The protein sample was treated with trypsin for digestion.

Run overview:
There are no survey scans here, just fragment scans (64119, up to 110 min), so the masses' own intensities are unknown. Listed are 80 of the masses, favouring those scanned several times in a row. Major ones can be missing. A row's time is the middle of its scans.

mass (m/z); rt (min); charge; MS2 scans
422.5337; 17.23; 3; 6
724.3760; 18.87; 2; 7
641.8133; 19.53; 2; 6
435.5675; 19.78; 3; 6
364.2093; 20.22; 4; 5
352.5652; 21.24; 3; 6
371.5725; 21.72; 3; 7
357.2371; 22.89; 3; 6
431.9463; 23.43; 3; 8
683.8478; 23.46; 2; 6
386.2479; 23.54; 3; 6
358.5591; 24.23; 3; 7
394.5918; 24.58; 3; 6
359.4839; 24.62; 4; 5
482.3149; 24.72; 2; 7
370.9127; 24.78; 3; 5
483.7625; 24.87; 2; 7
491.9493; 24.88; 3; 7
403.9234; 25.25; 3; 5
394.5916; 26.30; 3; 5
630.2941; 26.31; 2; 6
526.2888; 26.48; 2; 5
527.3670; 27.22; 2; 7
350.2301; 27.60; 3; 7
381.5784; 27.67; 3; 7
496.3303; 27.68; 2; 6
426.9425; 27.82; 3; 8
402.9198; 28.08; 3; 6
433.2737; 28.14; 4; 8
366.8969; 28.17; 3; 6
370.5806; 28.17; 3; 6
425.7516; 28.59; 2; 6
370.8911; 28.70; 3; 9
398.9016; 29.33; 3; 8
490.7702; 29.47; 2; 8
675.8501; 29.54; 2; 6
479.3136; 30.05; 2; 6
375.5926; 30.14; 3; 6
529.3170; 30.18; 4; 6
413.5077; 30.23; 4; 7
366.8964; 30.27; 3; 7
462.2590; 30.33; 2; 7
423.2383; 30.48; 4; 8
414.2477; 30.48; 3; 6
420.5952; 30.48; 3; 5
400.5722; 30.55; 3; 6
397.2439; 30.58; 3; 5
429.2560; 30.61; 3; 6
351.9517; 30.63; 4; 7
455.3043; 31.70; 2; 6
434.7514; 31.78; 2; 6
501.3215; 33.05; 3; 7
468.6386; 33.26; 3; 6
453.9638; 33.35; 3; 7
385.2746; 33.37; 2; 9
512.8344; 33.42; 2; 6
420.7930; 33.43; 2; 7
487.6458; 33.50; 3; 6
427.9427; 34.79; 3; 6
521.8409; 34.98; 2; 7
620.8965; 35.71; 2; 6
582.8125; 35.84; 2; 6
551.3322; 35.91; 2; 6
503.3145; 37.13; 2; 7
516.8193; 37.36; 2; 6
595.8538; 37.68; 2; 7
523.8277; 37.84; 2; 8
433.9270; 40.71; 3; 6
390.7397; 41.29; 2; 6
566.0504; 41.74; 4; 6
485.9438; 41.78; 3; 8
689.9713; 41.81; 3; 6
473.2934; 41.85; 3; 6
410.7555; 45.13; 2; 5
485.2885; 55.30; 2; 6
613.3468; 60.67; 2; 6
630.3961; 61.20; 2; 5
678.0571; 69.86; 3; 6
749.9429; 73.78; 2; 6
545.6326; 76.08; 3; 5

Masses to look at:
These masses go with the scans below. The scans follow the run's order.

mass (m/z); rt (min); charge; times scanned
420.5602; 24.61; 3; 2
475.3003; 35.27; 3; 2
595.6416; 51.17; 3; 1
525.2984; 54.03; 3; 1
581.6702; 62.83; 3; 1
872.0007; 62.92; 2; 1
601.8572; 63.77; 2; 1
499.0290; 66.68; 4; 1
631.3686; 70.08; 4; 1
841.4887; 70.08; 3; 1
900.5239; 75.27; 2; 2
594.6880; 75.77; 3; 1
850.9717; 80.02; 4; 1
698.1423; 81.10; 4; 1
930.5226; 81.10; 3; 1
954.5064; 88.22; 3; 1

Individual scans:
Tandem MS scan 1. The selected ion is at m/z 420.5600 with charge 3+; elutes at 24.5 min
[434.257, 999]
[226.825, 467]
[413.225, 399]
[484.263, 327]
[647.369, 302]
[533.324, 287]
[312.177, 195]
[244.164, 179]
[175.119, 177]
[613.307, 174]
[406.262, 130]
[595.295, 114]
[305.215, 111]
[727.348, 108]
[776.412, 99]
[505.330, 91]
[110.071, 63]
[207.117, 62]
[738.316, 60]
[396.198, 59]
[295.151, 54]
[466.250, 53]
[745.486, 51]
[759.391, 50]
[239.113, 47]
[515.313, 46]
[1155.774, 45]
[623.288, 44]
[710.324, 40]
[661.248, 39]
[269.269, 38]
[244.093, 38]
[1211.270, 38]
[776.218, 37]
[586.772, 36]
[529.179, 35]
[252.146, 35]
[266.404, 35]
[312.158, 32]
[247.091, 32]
Putative peptide: [TMTpro]-EVNEATHR - very high
Fragment ions:
ion	m/z
imm. H	110.07
y1	175.12
y3^2	207.12
TH internal	239.11
NE internal	244.09
y2-NH3	295.15
cleaved tag	305.22
y2	312.18
y3-NH3	396.20
a1	406.26
y3	413.23
b1	434.26
y4-H2O	466.25
y4	484.26
a2	505.33
b2-H2O	515.31
b2	533.32
y5-H2O	595.30
y5	613.31
b3	647.37
y6-NH3	710.32
y6	727.35
b4-NH3	759.39
b4	776.41

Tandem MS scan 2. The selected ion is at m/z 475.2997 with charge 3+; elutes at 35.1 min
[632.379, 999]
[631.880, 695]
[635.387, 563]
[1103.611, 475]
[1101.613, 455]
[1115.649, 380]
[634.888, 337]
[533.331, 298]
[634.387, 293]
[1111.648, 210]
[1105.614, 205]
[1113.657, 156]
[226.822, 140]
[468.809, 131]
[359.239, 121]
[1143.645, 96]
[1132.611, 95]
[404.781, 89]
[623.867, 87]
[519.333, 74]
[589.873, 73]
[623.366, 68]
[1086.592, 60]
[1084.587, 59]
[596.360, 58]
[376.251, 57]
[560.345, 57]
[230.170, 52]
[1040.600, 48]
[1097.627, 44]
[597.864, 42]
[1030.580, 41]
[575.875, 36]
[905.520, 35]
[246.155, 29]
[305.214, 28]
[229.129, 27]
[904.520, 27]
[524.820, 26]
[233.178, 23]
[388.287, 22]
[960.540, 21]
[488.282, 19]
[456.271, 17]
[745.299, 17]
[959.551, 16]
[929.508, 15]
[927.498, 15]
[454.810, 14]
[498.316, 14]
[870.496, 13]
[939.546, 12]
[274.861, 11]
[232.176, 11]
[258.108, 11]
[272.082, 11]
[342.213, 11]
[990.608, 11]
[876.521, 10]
Putative peptide: [TMTpro]-AK[TMTpro]QEIAR - high
Fragment ions:
ion	m/z
y2-NH3	229.13
y2	246.16
cleaved tag	305.21
y3-NH3	342.21
y3	359.24
b1	376.25
b2^2	404.78
b3^2	468.81
y4	488.28
y6^2	524.82
b4^2	533.33
b5^2	589.87

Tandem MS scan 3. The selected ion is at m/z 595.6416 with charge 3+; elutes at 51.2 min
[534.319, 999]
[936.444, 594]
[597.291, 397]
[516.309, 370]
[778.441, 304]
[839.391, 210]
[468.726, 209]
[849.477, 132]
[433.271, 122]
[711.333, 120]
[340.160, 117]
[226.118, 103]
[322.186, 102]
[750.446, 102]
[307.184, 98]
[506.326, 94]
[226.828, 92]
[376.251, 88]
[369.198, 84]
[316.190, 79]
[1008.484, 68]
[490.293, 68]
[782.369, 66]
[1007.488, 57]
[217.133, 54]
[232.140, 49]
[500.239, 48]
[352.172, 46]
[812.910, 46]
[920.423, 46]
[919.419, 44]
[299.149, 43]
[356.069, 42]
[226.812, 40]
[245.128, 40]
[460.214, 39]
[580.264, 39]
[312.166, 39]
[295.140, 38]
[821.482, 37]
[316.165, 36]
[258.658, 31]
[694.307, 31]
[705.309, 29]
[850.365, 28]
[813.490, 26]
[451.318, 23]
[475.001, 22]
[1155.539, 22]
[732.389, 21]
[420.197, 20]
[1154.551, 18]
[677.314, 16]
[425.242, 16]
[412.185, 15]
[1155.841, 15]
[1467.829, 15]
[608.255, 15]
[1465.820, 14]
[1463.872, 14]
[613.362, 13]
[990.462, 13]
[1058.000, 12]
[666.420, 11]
Putative peptide: [TMTpro]-AGTPFAPGANPMHGR - very high
Fragment ions:
ion	m/z
PF-CO internal	217.13
APG internal	226.12
y2	232.14
PF internal	245.13
y5^2	299.15
PFA internal	316.17
PGAN internal	340.16
y3-NH3	352.17
y3	369.20
b1	376.25
y8^2	420.20
b2	433.27
y9-NH3^2	460.21
y9^2	468.73
y4	500.24
a3	506.33
b3-H2O	516.31
b3	534.32
y5-NH3	580.26
y5	597.29
b4-H2O	613.36
y6-NH3	694.31
y6	711.33
a5	750.45
b5	778.44
y7	782.37
a6	821.48
y8	839.39
b6	849.48
y9-NH3	919.42
y9-NH3 13C	920.42
y9	936.44
y10-NH3	990.46
y10	1007.49
y10 13C	1008.48
y11	1154.55

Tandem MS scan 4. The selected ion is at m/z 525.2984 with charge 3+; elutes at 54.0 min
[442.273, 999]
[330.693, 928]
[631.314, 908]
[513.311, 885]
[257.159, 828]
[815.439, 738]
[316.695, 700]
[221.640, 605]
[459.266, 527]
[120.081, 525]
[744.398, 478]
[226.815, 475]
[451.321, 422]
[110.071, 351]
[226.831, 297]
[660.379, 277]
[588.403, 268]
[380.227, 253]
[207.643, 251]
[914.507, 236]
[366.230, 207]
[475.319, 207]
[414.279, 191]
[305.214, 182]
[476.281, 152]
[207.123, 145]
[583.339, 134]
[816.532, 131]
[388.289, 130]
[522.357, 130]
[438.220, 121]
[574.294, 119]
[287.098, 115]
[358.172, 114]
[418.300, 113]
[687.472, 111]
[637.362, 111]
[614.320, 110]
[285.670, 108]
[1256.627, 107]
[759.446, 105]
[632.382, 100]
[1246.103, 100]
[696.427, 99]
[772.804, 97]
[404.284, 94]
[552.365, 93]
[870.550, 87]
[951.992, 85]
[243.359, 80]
Putative peptide: [TMTpro]-HAFVAIGDNVAR - very high
Fragment ions:
ion	m/z
imm. H	110.07
imm. F	120.08
b1^2	221.64
b2^2	257.16
GDN internal	287.10
cleaved tag	305.21
b3^2	330.69
b4^2	380.23
a1	414.28
b1	442.27
y4	459.27
b2	513.31
y5	574.29
y6	631.31
a3	632.38
b3	660.38
y7	744.40
b4	759.45
y8	815.44
y9	914.51

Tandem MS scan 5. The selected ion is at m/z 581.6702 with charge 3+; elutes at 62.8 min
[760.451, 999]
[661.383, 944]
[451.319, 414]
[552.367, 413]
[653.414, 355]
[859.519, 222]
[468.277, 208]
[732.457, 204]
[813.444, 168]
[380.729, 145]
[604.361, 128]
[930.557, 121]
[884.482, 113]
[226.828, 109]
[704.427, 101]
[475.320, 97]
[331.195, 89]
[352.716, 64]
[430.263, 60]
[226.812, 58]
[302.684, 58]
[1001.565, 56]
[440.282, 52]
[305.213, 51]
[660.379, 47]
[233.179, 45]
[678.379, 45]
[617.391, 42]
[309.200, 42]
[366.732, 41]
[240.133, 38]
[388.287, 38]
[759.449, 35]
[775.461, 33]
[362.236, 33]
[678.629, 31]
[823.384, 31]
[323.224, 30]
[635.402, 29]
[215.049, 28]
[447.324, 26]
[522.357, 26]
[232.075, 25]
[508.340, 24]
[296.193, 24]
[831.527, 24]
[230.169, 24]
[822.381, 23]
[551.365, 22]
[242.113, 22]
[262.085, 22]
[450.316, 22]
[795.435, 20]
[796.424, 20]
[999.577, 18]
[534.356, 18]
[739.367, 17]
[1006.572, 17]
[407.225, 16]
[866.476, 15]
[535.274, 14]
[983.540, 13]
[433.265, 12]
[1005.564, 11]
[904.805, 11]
Putative peptide: [TMTpro]-GLEGVVAC[Carbamidomethyl]TTK[TMTpro] - very high
Fragment ions:
ion	m/z
AC[Carbamidomethyl] internal	232.08
C[Carbamidomethyl]T internal	262.09
cleaved tag	305.21
b1	362.24
y4^2	407.23
a2	447.32
y1	451.32
b2	475.32
y2-H2O	534.36
y2	552.37
b3	604.36
y3-H2O	635.40
y3	653.41
b4	661.38
a5	732.46
b5	760.45
y4-H2O	795.44
y4-NH3	796.42
y4	813.44
a6	831.53
b6	859.52
y5-H2O	866.48
y5	884.48
b7	930.56

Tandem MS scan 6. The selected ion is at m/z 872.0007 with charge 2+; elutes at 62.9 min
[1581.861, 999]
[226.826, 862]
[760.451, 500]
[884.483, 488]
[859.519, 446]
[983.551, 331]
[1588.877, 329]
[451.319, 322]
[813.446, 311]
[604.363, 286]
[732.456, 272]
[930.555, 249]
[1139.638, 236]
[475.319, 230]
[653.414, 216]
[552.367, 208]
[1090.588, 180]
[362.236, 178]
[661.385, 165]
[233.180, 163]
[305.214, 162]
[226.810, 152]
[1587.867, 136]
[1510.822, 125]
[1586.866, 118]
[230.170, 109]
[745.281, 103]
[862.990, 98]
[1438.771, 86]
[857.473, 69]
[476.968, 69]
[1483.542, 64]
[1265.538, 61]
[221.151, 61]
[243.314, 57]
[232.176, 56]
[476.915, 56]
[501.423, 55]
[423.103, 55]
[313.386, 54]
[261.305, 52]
The same neutral mass as scan 5, in a different charge state and at about the same time. Shared peaks include scan 5's b5, b6, b7, y1, y2, y3, y4 and y5.
Putative peptide: [TMTpro]-GLEGVVAC[Carbamidomethyl]TTK[TMTpro] - very high
Fragment ions:
ion	m/z
cleaved tag	305.21
b1	362.24
y1	451.32
b2	475.32
y2	552.37
b3	604.36
y3	653.41
b4	661.39
a5	732.46
b5	760.45
y4	813.45
b6	859.52
precursor-H2O^2	862.99
y5	884.48
b7	930.56
y6	983.55
b8	1090.59
y8	1139.64

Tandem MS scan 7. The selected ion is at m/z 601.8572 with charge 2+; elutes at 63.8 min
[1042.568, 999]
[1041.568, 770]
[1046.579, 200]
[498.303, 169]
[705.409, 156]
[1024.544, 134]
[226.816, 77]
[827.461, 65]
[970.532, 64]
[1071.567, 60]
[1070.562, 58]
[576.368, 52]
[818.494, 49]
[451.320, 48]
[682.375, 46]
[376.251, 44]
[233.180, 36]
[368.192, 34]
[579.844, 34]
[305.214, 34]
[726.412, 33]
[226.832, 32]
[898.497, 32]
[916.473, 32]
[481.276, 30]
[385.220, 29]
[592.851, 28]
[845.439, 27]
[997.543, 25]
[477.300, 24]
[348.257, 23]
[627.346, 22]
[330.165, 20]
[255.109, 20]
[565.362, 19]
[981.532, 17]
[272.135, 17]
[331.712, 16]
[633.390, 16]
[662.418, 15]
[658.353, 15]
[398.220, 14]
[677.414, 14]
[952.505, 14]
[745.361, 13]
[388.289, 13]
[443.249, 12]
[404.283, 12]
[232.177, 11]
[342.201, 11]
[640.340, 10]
Putative peptide: [TMTpro]-ATVELLN[Ammonia-loss]R - moderate
Fragment ions:
ion	m/z
y2-NH3	255.11
y2	272.14
cleaved tag	305.21
TVE internal	330.17
VEL internal	342.20
a1	348.26
y3-NH3	368.19
b1	376.25
y3	385.22
TVEL internal	443.25
b2	477.30
y4-NH3	481.28
y4	498.30
b3	576.37
precursor-H2O^2	592.85
y5	627.35
a4	677.41
b4	705.41
y6	726.41
b5	818.49
y7	827.46

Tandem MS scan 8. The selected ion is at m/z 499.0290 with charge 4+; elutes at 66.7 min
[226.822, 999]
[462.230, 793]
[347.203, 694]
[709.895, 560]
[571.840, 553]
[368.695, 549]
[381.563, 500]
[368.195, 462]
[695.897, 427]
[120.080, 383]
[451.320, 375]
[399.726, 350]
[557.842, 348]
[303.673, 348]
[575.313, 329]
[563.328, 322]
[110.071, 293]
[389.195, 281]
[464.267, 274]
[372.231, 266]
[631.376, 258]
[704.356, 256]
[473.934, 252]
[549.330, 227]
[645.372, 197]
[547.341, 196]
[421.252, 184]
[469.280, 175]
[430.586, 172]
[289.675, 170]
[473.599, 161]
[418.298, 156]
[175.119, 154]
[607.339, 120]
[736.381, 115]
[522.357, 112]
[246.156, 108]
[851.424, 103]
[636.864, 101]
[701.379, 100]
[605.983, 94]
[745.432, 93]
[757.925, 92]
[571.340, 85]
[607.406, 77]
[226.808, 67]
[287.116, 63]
Putative peptide: [TMTpro]-RRPLWEFEIDTAR - very high
Fragment ions:
ion	m/z
imm. F	120.08
y1	175.12
y2	246.16
y3	347.20
b6^3	381.56
b7^3	430.59
y4	462.23
b8^3	473.60
b8^3 13C	473.93
b6-NH3^2	563.33
b6^2	571.84
y5	575.31
b7-NH3^2	636.86
b7^2	645.37
b8-NH3^2	701.38
y6	704.36
b8^2	709.90
b9-NH3^2	757.93
y7	851.42

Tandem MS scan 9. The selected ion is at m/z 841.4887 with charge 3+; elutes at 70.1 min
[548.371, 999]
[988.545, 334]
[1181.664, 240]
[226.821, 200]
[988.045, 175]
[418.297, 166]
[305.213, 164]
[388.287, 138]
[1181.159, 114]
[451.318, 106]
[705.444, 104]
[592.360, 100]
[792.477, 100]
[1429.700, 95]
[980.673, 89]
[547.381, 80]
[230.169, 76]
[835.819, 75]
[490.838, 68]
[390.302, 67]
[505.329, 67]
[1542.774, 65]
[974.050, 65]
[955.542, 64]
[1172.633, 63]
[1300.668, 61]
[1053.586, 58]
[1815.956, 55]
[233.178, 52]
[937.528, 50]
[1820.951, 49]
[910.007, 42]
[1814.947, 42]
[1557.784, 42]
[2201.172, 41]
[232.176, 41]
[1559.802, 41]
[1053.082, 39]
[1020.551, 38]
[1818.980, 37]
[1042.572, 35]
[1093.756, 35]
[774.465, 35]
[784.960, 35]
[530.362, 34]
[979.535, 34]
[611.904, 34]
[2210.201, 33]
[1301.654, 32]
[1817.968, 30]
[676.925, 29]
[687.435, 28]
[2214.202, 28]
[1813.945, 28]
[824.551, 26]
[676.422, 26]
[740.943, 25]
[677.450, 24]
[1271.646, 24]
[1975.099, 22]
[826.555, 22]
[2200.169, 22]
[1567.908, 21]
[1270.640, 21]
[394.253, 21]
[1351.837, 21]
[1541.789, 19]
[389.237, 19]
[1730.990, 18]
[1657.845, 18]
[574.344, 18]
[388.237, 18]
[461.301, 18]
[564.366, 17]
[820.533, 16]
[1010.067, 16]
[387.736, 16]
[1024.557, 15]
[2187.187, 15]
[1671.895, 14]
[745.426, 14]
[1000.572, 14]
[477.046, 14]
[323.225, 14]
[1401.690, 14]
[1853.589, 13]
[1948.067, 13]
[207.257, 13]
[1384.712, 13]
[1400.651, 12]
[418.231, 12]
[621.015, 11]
Putative peptide: [TMTpro]-LSSLSYSEEELK[TMTpro]PK[TMTpro] - very high
Fragment ions:
ion	m/z
cleaved tag	305.21
a1	390.30
b1	418.30
y1	451.32
y3^2	490.84
b2	505.33
y2-H2O	530.36
y4^2	547.38
y2	548.37
a3	564.37
b3-H2O	574.34
b3	592.36
y5^2	611.90
y6^2	676.42
y6^2 13C	676.93
a4	677.45
b4-H2O	687.44
b4	705.44
y7^2	740.94
b5-H2O	774.47
b5	792.48
precursor-NH3^3	835.82
b6-H2O	937.53
b6	955.54
b12-NH3^2	979.54
y3	980.67
b12^2	988.05
b12^2 13C	988.55
b7-H2O	1024.56
b7	1042.57
y13^2	1053.08
y13^2 13C	1053.59
y4	1093.76
b9	1300.67
y6	1351.84
b10	1429.70
b11	1542.77
y8	1567.91
y9	1730.99
b12	1975.10

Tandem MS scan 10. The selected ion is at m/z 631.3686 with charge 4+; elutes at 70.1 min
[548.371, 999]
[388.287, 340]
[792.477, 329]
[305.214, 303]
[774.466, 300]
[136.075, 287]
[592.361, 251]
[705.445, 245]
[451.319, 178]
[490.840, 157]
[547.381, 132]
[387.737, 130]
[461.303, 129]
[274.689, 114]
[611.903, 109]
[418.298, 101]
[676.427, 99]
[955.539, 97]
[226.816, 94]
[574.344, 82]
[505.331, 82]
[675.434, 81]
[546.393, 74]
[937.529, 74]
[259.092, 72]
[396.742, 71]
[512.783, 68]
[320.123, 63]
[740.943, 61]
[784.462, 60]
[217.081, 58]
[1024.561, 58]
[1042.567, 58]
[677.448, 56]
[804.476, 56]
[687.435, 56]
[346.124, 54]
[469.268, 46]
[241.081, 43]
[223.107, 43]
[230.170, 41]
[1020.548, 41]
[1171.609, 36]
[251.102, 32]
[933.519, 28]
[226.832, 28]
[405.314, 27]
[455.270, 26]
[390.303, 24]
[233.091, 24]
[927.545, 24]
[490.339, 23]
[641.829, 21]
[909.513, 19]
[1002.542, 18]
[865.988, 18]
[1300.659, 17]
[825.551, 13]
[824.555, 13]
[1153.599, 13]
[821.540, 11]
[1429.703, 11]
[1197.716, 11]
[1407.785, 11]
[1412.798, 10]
Same neutral mass as scan 9, at another charge and at about the same time. The peaks in common include scan 9's b10, y1, y2, y3^2, y4^2, y5^2, y6^2 and y7^2.
Putative peptide: [TMTpro]-LSSLSYSEEELK[TMTpro]PK[TMTpro] - very high
Fragment ions:
ion	m/z
imm. Y	136.08
SE internal	217.08
SY-CO internal	223.11
SY-H2O internal	233.09
EE-H2O internal	241.08
SY internal	251.10
EE internal	259.09
y2^2	274.69
cleaved tag	305.21
SEE internal	346.12
a1	390.30
b1	418.30
y1	451.32
y3^2	490.84
b2	505.33
LK[TMTpro] internal	546.39
y4^2	547.38
y2	548.37
b3-H2O	574.34
b3	592.36
y5^2	611.90
ELK[TMTpro] internal	675.43
y6^2	676.43
a4	677.45
b4-H2O	687.44
b4	705.45
y7^2	740.94
b5-H2O	774.47
y8^2	784.46
b5	792.48
EELK[TMTpro] internal	804.48
y9^2	865.99
y10^2	909.51
a6	927.55
b6-H2O	937.53
b6	955.54
b7-H2O	1024.56
b7	1042.57
b8-H2O	1153.60
b8	1171.61
b9	1300.66
b10	1429.70

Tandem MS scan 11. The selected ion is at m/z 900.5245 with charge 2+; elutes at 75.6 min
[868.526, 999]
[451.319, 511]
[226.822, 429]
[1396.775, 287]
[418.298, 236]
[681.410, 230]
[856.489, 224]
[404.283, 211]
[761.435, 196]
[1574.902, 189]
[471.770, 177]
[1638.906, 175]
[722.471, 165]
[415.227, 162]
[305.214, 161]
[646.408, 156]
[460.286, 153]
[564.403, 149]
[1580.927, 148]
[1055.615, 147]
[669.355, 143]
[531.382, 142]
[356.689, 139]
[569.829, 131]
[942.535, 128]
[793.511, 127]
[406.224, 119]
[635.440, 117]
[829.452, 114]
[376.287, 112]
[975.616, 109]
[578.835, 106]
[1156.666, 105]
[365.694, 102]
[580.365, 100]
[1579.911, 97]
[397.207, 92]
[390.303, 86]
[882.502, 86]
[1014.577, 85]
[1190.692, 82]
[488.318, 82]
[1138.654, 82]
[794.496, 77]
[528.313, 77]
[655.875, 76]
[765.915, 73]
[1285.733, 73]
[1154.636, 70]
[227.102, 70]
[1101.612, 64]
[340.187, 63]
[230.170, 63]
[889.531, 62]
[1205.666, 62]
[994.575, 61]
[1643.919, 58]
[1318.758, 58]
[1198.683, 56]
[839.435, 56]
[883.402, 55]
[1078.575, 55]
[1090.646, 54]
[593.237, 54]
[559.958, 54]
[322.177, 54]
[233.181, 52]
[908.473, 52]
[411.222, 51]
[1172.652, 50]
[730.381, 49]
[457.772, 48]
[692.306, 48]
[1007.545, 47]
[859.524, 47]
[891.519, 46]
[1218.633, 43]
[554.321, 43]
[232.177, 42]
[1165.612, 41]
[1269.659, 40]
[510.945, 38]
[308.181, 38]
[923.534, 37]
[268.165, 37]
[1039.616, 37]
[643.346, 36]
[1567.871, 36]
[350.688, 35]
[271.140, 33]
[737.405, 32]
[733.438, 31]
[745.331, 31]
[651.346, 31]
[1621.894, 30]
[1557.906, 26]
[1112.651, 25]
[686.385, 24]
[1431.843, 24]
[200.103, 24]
Putative peptide: [TMTpro]-LIDDM[Oxidation]VASALK[TMTpro] - very high
Fragment ions:
ion	m/z
cleaved tag	305.21
a1	390.30
b1	418.30
y1	451.32
b2	531.38
y2	564.40
y3	635.44
b3	646.41
y4	722.47
a4	733.44
b4	761.44
y5	793.51
precursor-CH4SO^2	868.53
precursor-H2O^2	891.52
b5	908.47
y7-CH4SO	975.62
b6	1007.55
b7-CH4SO	1014.58
y7	1039.62
b7	1078.58
y8-CH4SO	1090.65
b8-CH4SO	1101.61
y8	1154.64
b8	1165.61
b9-CH4SO	1172.65
y9-CH4SO	1205.67
b9-H2O	1218.63
y9	1269.66
b10-CH4SO	1285.73
y10-CH4SO	1318.76
Probably co-isolated: [TMTpro]-NSHSVIITPGYGM[Oxidation]AVAQAQYPVAEITEK[TMTpro], charge 4, m/z 900.48; its peaks: y2 580.37, b3 643.35, y3 681.41, b4 730.38, y4 794.50, b5 829.45, y5 923.53, b6 942.54, y6 994.58, b7 1055.62, b8 1156.67, y8 1190.69

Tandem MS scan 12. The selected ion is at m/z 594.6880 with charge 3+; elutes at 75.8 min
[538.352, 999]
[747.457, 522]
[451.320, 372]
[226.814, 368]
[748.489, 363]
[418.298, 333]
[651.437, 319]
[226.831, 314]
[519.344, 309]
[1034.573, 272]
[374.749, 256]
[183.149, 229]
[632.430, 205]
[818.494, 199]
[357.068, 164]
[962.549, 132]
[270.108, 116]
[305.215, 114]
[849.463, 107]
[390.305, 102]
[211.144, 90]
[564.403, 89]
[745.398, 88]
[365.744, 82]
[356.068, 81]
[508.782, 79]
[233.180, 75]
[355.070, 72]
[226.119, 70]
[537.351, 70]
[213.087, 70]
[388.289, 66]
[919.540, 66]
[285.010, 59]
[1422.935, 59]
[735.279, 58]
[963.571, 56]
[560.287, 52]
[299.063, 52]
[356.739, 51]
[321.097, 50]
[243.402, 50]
Putative peptide: [TMTpro]-LTLDATDPLSK[TMTpro] - very high
Fragment ions:
ion	m/z
PL-CO internal	183.15
PL internal	211.14
DP internal	213.09
cleaved tag	305.22
y4-H2O^2	365.74
y4^2	374.75
a1	390.31
b1	418.30
y1	451.32
b2	519.34
y2	538.35
b3	632.43
y3	651.44
b4	747.46
y4	748.49
b5	818.49
b6	919.54
b7	1034.57

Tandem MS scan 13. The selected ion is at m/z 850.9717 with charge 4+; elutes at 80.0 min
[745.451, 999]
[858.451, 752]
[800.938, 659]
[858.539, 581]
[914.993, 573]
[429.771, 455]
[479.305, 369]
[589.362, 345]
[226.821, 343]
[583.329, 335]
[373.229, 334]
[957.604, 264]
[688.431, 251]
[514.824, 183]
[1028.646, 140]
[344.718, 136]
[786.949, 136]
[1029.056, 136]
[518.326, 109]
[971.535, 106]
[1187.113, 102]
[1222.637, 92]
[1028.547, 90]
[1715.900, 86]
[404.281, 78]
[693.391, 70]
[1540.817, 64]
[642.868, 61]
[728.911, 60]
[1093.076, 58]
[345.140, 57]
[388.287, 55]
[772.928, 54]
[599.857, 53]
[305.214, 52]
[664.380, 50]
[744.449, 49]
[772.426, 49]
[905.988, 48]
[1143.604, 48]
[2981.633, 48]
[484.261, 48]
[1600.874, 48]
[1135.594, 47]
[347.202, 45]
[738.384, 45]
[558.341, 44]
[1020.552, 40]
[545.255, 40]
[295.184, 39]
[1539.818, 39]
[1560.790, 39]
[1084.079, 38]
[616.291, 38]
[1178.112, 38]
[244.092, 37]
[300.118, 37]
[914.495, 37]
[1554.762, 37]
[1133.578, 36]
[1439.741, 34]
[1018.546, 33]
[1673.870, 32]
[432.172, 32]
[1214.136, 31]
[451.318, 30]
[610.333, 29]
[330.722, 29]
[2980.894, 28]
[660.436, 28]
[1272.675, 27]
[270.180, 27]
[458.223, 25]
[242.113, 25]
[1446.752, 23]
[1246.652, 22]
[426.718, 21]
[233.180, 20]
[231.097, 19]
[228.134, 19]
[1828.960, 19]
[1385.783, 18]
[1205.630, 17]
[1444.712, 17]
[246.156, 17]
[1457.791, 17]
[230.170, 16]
Putative peptide: [TMTpro]-VNAVGLVASTENLIN[Deamidated]GSATK[TMTpro]PGDVHTAR - very high
Fragment ions:
ion	m/z
NL internal	228.13
TE internal	231.10
EN internal	244.09
y2	246.16
VGL internal	270.18
cleaved tag	305.21
TEN internal	345.14
y3	347.20
b1	404.28
y8^2	426.72
STEN internal	432.17
TENL internal	458.22
y4	484.26
b2	518.33
y5	583.33
b3	589.36
y15^3	610.33
y9^2	642.87
a4	660.44
b4	688.43
y10^2	693.39
y11^2	728.91
b5	745.45
y12^2	772.43
y12^2 13C	772.93
y13^2	800.94
y14^2	858.45
b6	858.54
y15-H2O^2	905.99
y15^2	914.99
b7	957.60
y16^2	971.54
y17^2	1028.55
b8	1028.65
y17^2 13C	1029.06
y18-H2O^2	1084.08
y18^2	1093.08
y19^2	1143.60
y20-H2O^2	1178.11
y20^2	1187.11
y21-NH3^2	1214.14
y21^2	1222.64
y10	1385.78
y13	1600.87
y14	1715.90
y15	1828.96

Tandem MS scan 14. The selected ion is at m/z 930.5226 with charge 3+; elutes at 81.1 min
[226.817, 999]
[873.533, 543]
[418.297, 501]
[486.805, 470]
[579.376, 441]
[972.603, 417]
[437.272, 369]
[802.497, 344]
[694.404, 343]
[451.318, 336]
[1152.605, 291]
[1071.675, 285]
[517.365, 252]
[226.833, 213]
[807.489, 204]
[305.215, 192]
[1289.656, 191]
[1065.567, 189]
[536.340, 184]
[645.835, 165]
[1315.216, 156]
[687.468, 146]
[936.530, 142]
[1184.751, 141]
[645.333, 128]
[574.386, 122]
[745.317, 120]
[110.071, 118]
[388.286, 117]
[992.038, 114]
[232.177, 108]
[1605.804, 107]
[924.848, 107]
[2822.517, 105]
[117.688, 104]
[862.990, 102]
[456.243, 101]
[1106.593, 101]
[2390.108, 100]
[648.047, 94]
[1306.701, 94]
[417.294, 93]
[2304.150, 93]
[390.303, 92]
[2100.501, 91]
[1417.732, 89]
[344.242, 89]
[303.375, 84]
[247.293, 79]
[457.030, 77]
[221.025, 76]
Putative peptide: [TMTpro]-IVGIDAVVLSTQHSEEIDQK[TMTpro] - very high
Fragment ions:
ion	m/z
imm. H	110.07
cleaved tag	305.22
a1	390.30
b1	418.30
y1	451.32
b2	517.37
b3	574.39
y2	579.38
y8^2	645.33
y8^2 13C	645.84
b4	687.47
y3	694.40
b5	802.50
y4	807.49
b14^2	862.99
b6	873.53
precursor-NH3^3	924.85
y5	936.53
b7	972.60
b16^2	992.04
y6	1065.57
b8	1071.68
y7	1152.61
b9	1184.75
y8	1289.66
y9	1417.73
y11	1605.80

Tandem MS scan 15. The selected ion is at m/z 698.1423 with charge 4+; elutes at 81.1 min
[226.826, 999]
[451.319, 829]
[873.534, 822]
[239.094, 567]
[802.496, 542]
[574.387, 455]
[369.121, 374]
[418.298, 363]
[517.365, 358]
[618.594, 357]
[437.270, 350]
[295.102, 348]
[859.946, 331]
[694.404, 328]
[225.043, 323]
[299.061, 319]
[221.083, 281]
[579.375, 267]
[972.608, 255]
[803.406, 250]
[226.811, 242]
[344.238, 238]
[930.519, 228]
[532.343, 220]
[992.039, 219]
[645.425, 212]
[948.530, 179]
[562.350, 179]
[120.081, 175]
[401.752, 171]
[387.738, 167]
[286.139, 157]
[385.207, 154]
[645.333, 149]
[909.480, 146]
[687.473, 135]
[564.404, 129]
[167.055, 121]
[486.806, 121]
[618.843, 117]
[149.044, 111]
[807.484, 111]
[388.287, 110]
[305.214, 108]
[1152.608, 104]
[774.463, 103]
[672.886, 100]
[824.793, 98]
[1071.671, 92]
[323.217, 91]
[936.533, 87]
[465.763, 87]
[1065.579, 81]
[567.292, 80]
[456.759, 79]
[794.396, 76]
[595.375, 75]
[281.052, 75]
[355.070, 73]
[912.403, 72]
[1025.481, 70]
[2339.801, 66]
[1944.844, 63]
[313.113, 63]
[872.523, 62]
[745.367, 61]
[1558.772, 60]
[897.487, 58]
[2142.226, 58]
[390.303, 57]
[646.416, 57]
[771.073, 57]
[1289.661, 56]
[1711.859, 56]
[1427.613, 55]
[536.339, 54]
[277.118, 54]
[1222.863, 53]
The same neutral mass as scan 14, in a different charge state and at about the same time. The peaks in common include that scan's y2, y3, y4, y5, y6, y7, y8 and y8^2.
Putative peptide: [TMTpro]-IVGIDAVVLSTQHSEEIDQK[TMTpro] - very high
Fragment ions:
ion	m/z
GID internal	286.14
cleaved tag	305.21
VGID internal	385.21
a1	390.30
b1	418.30
y1	451.32
b2	517.37
y2-NH3	562.35
b3	574.39
y2	579.38
y8^2	645.33
b4	687.47
y3	694.40
y11-H2O^2	794.40
b5	802.50
y11^2	803.41
y4	807.48
y12^2	859.95
b6	873.53
y13^2	909.48
precursor^3	930.52
y5	936.53
b7	972.61
b16^2	992.04
y6	1065.58
b8	1071.67
y7	1152.61
y8	1289.66

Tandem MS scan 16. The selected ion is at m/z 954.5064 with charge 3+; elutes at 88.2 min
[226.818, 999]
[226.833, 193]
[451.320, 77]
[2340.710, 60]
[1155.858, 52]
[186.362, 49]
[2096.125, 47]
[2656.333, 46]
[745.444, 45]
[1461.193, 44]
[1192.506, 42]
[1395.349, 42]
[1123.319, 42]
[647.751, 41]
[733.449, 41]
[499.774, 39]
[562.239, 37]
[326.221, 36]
Putative peptide: no reliable match

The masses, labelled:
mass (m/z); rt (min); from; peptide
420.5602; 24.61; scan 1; [TMTpro]-EVNEATHR
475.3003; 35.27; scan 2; [TMTpro]-AK[TMTpro]QEIAR
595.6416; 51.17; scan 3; [TMTpro]-AGTPFAPGANPMHGR
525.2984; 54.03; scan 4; [TMTpro]-HAFVAIGDNVAR
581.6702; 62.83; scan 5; [TMTpro]-GLEGVVAC[Carbamidomethyl]TTK[TMTpro]
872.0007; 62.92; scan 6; [TMTpro]-GLEGVVAC[Carbamidomethyl]TTK[TMTpro]
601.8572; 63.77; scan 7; [TMTpro]-ATVELLN[Ammonia-loss]R (uncertain)
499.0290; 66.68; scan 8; [TMTpro]-RRPLWEFEIDTAR
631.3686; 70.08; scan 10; [TMTpro]-LSSLSYSEEELK[TMTpro]PK[TMTpro]
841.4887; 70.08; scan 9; [TMTpro]-LSSLSYSEEELK[TMTpro]PK[TMTpro]
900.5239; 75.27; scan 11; [TMTpro]-LIDDM[Oxidation]VASALK[TMTpro]
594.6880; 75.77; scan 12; [TMTpro]-LTLDATDPLSK[TMTpro]
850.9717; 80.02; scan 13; [TMTpro]-VNAVGLVASTENLIN[Deamidated]GSATK[TMTpro]PGDVHTAR
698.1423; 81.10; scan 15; [TMTpro]-IVGIDAVVLSTQHSEEIDQK[TMTpro]
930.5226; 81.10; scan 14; [TMTpro]-IVGIDAVVLSTQHSEEIDQK[TMTpro]
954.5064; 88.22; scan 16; no label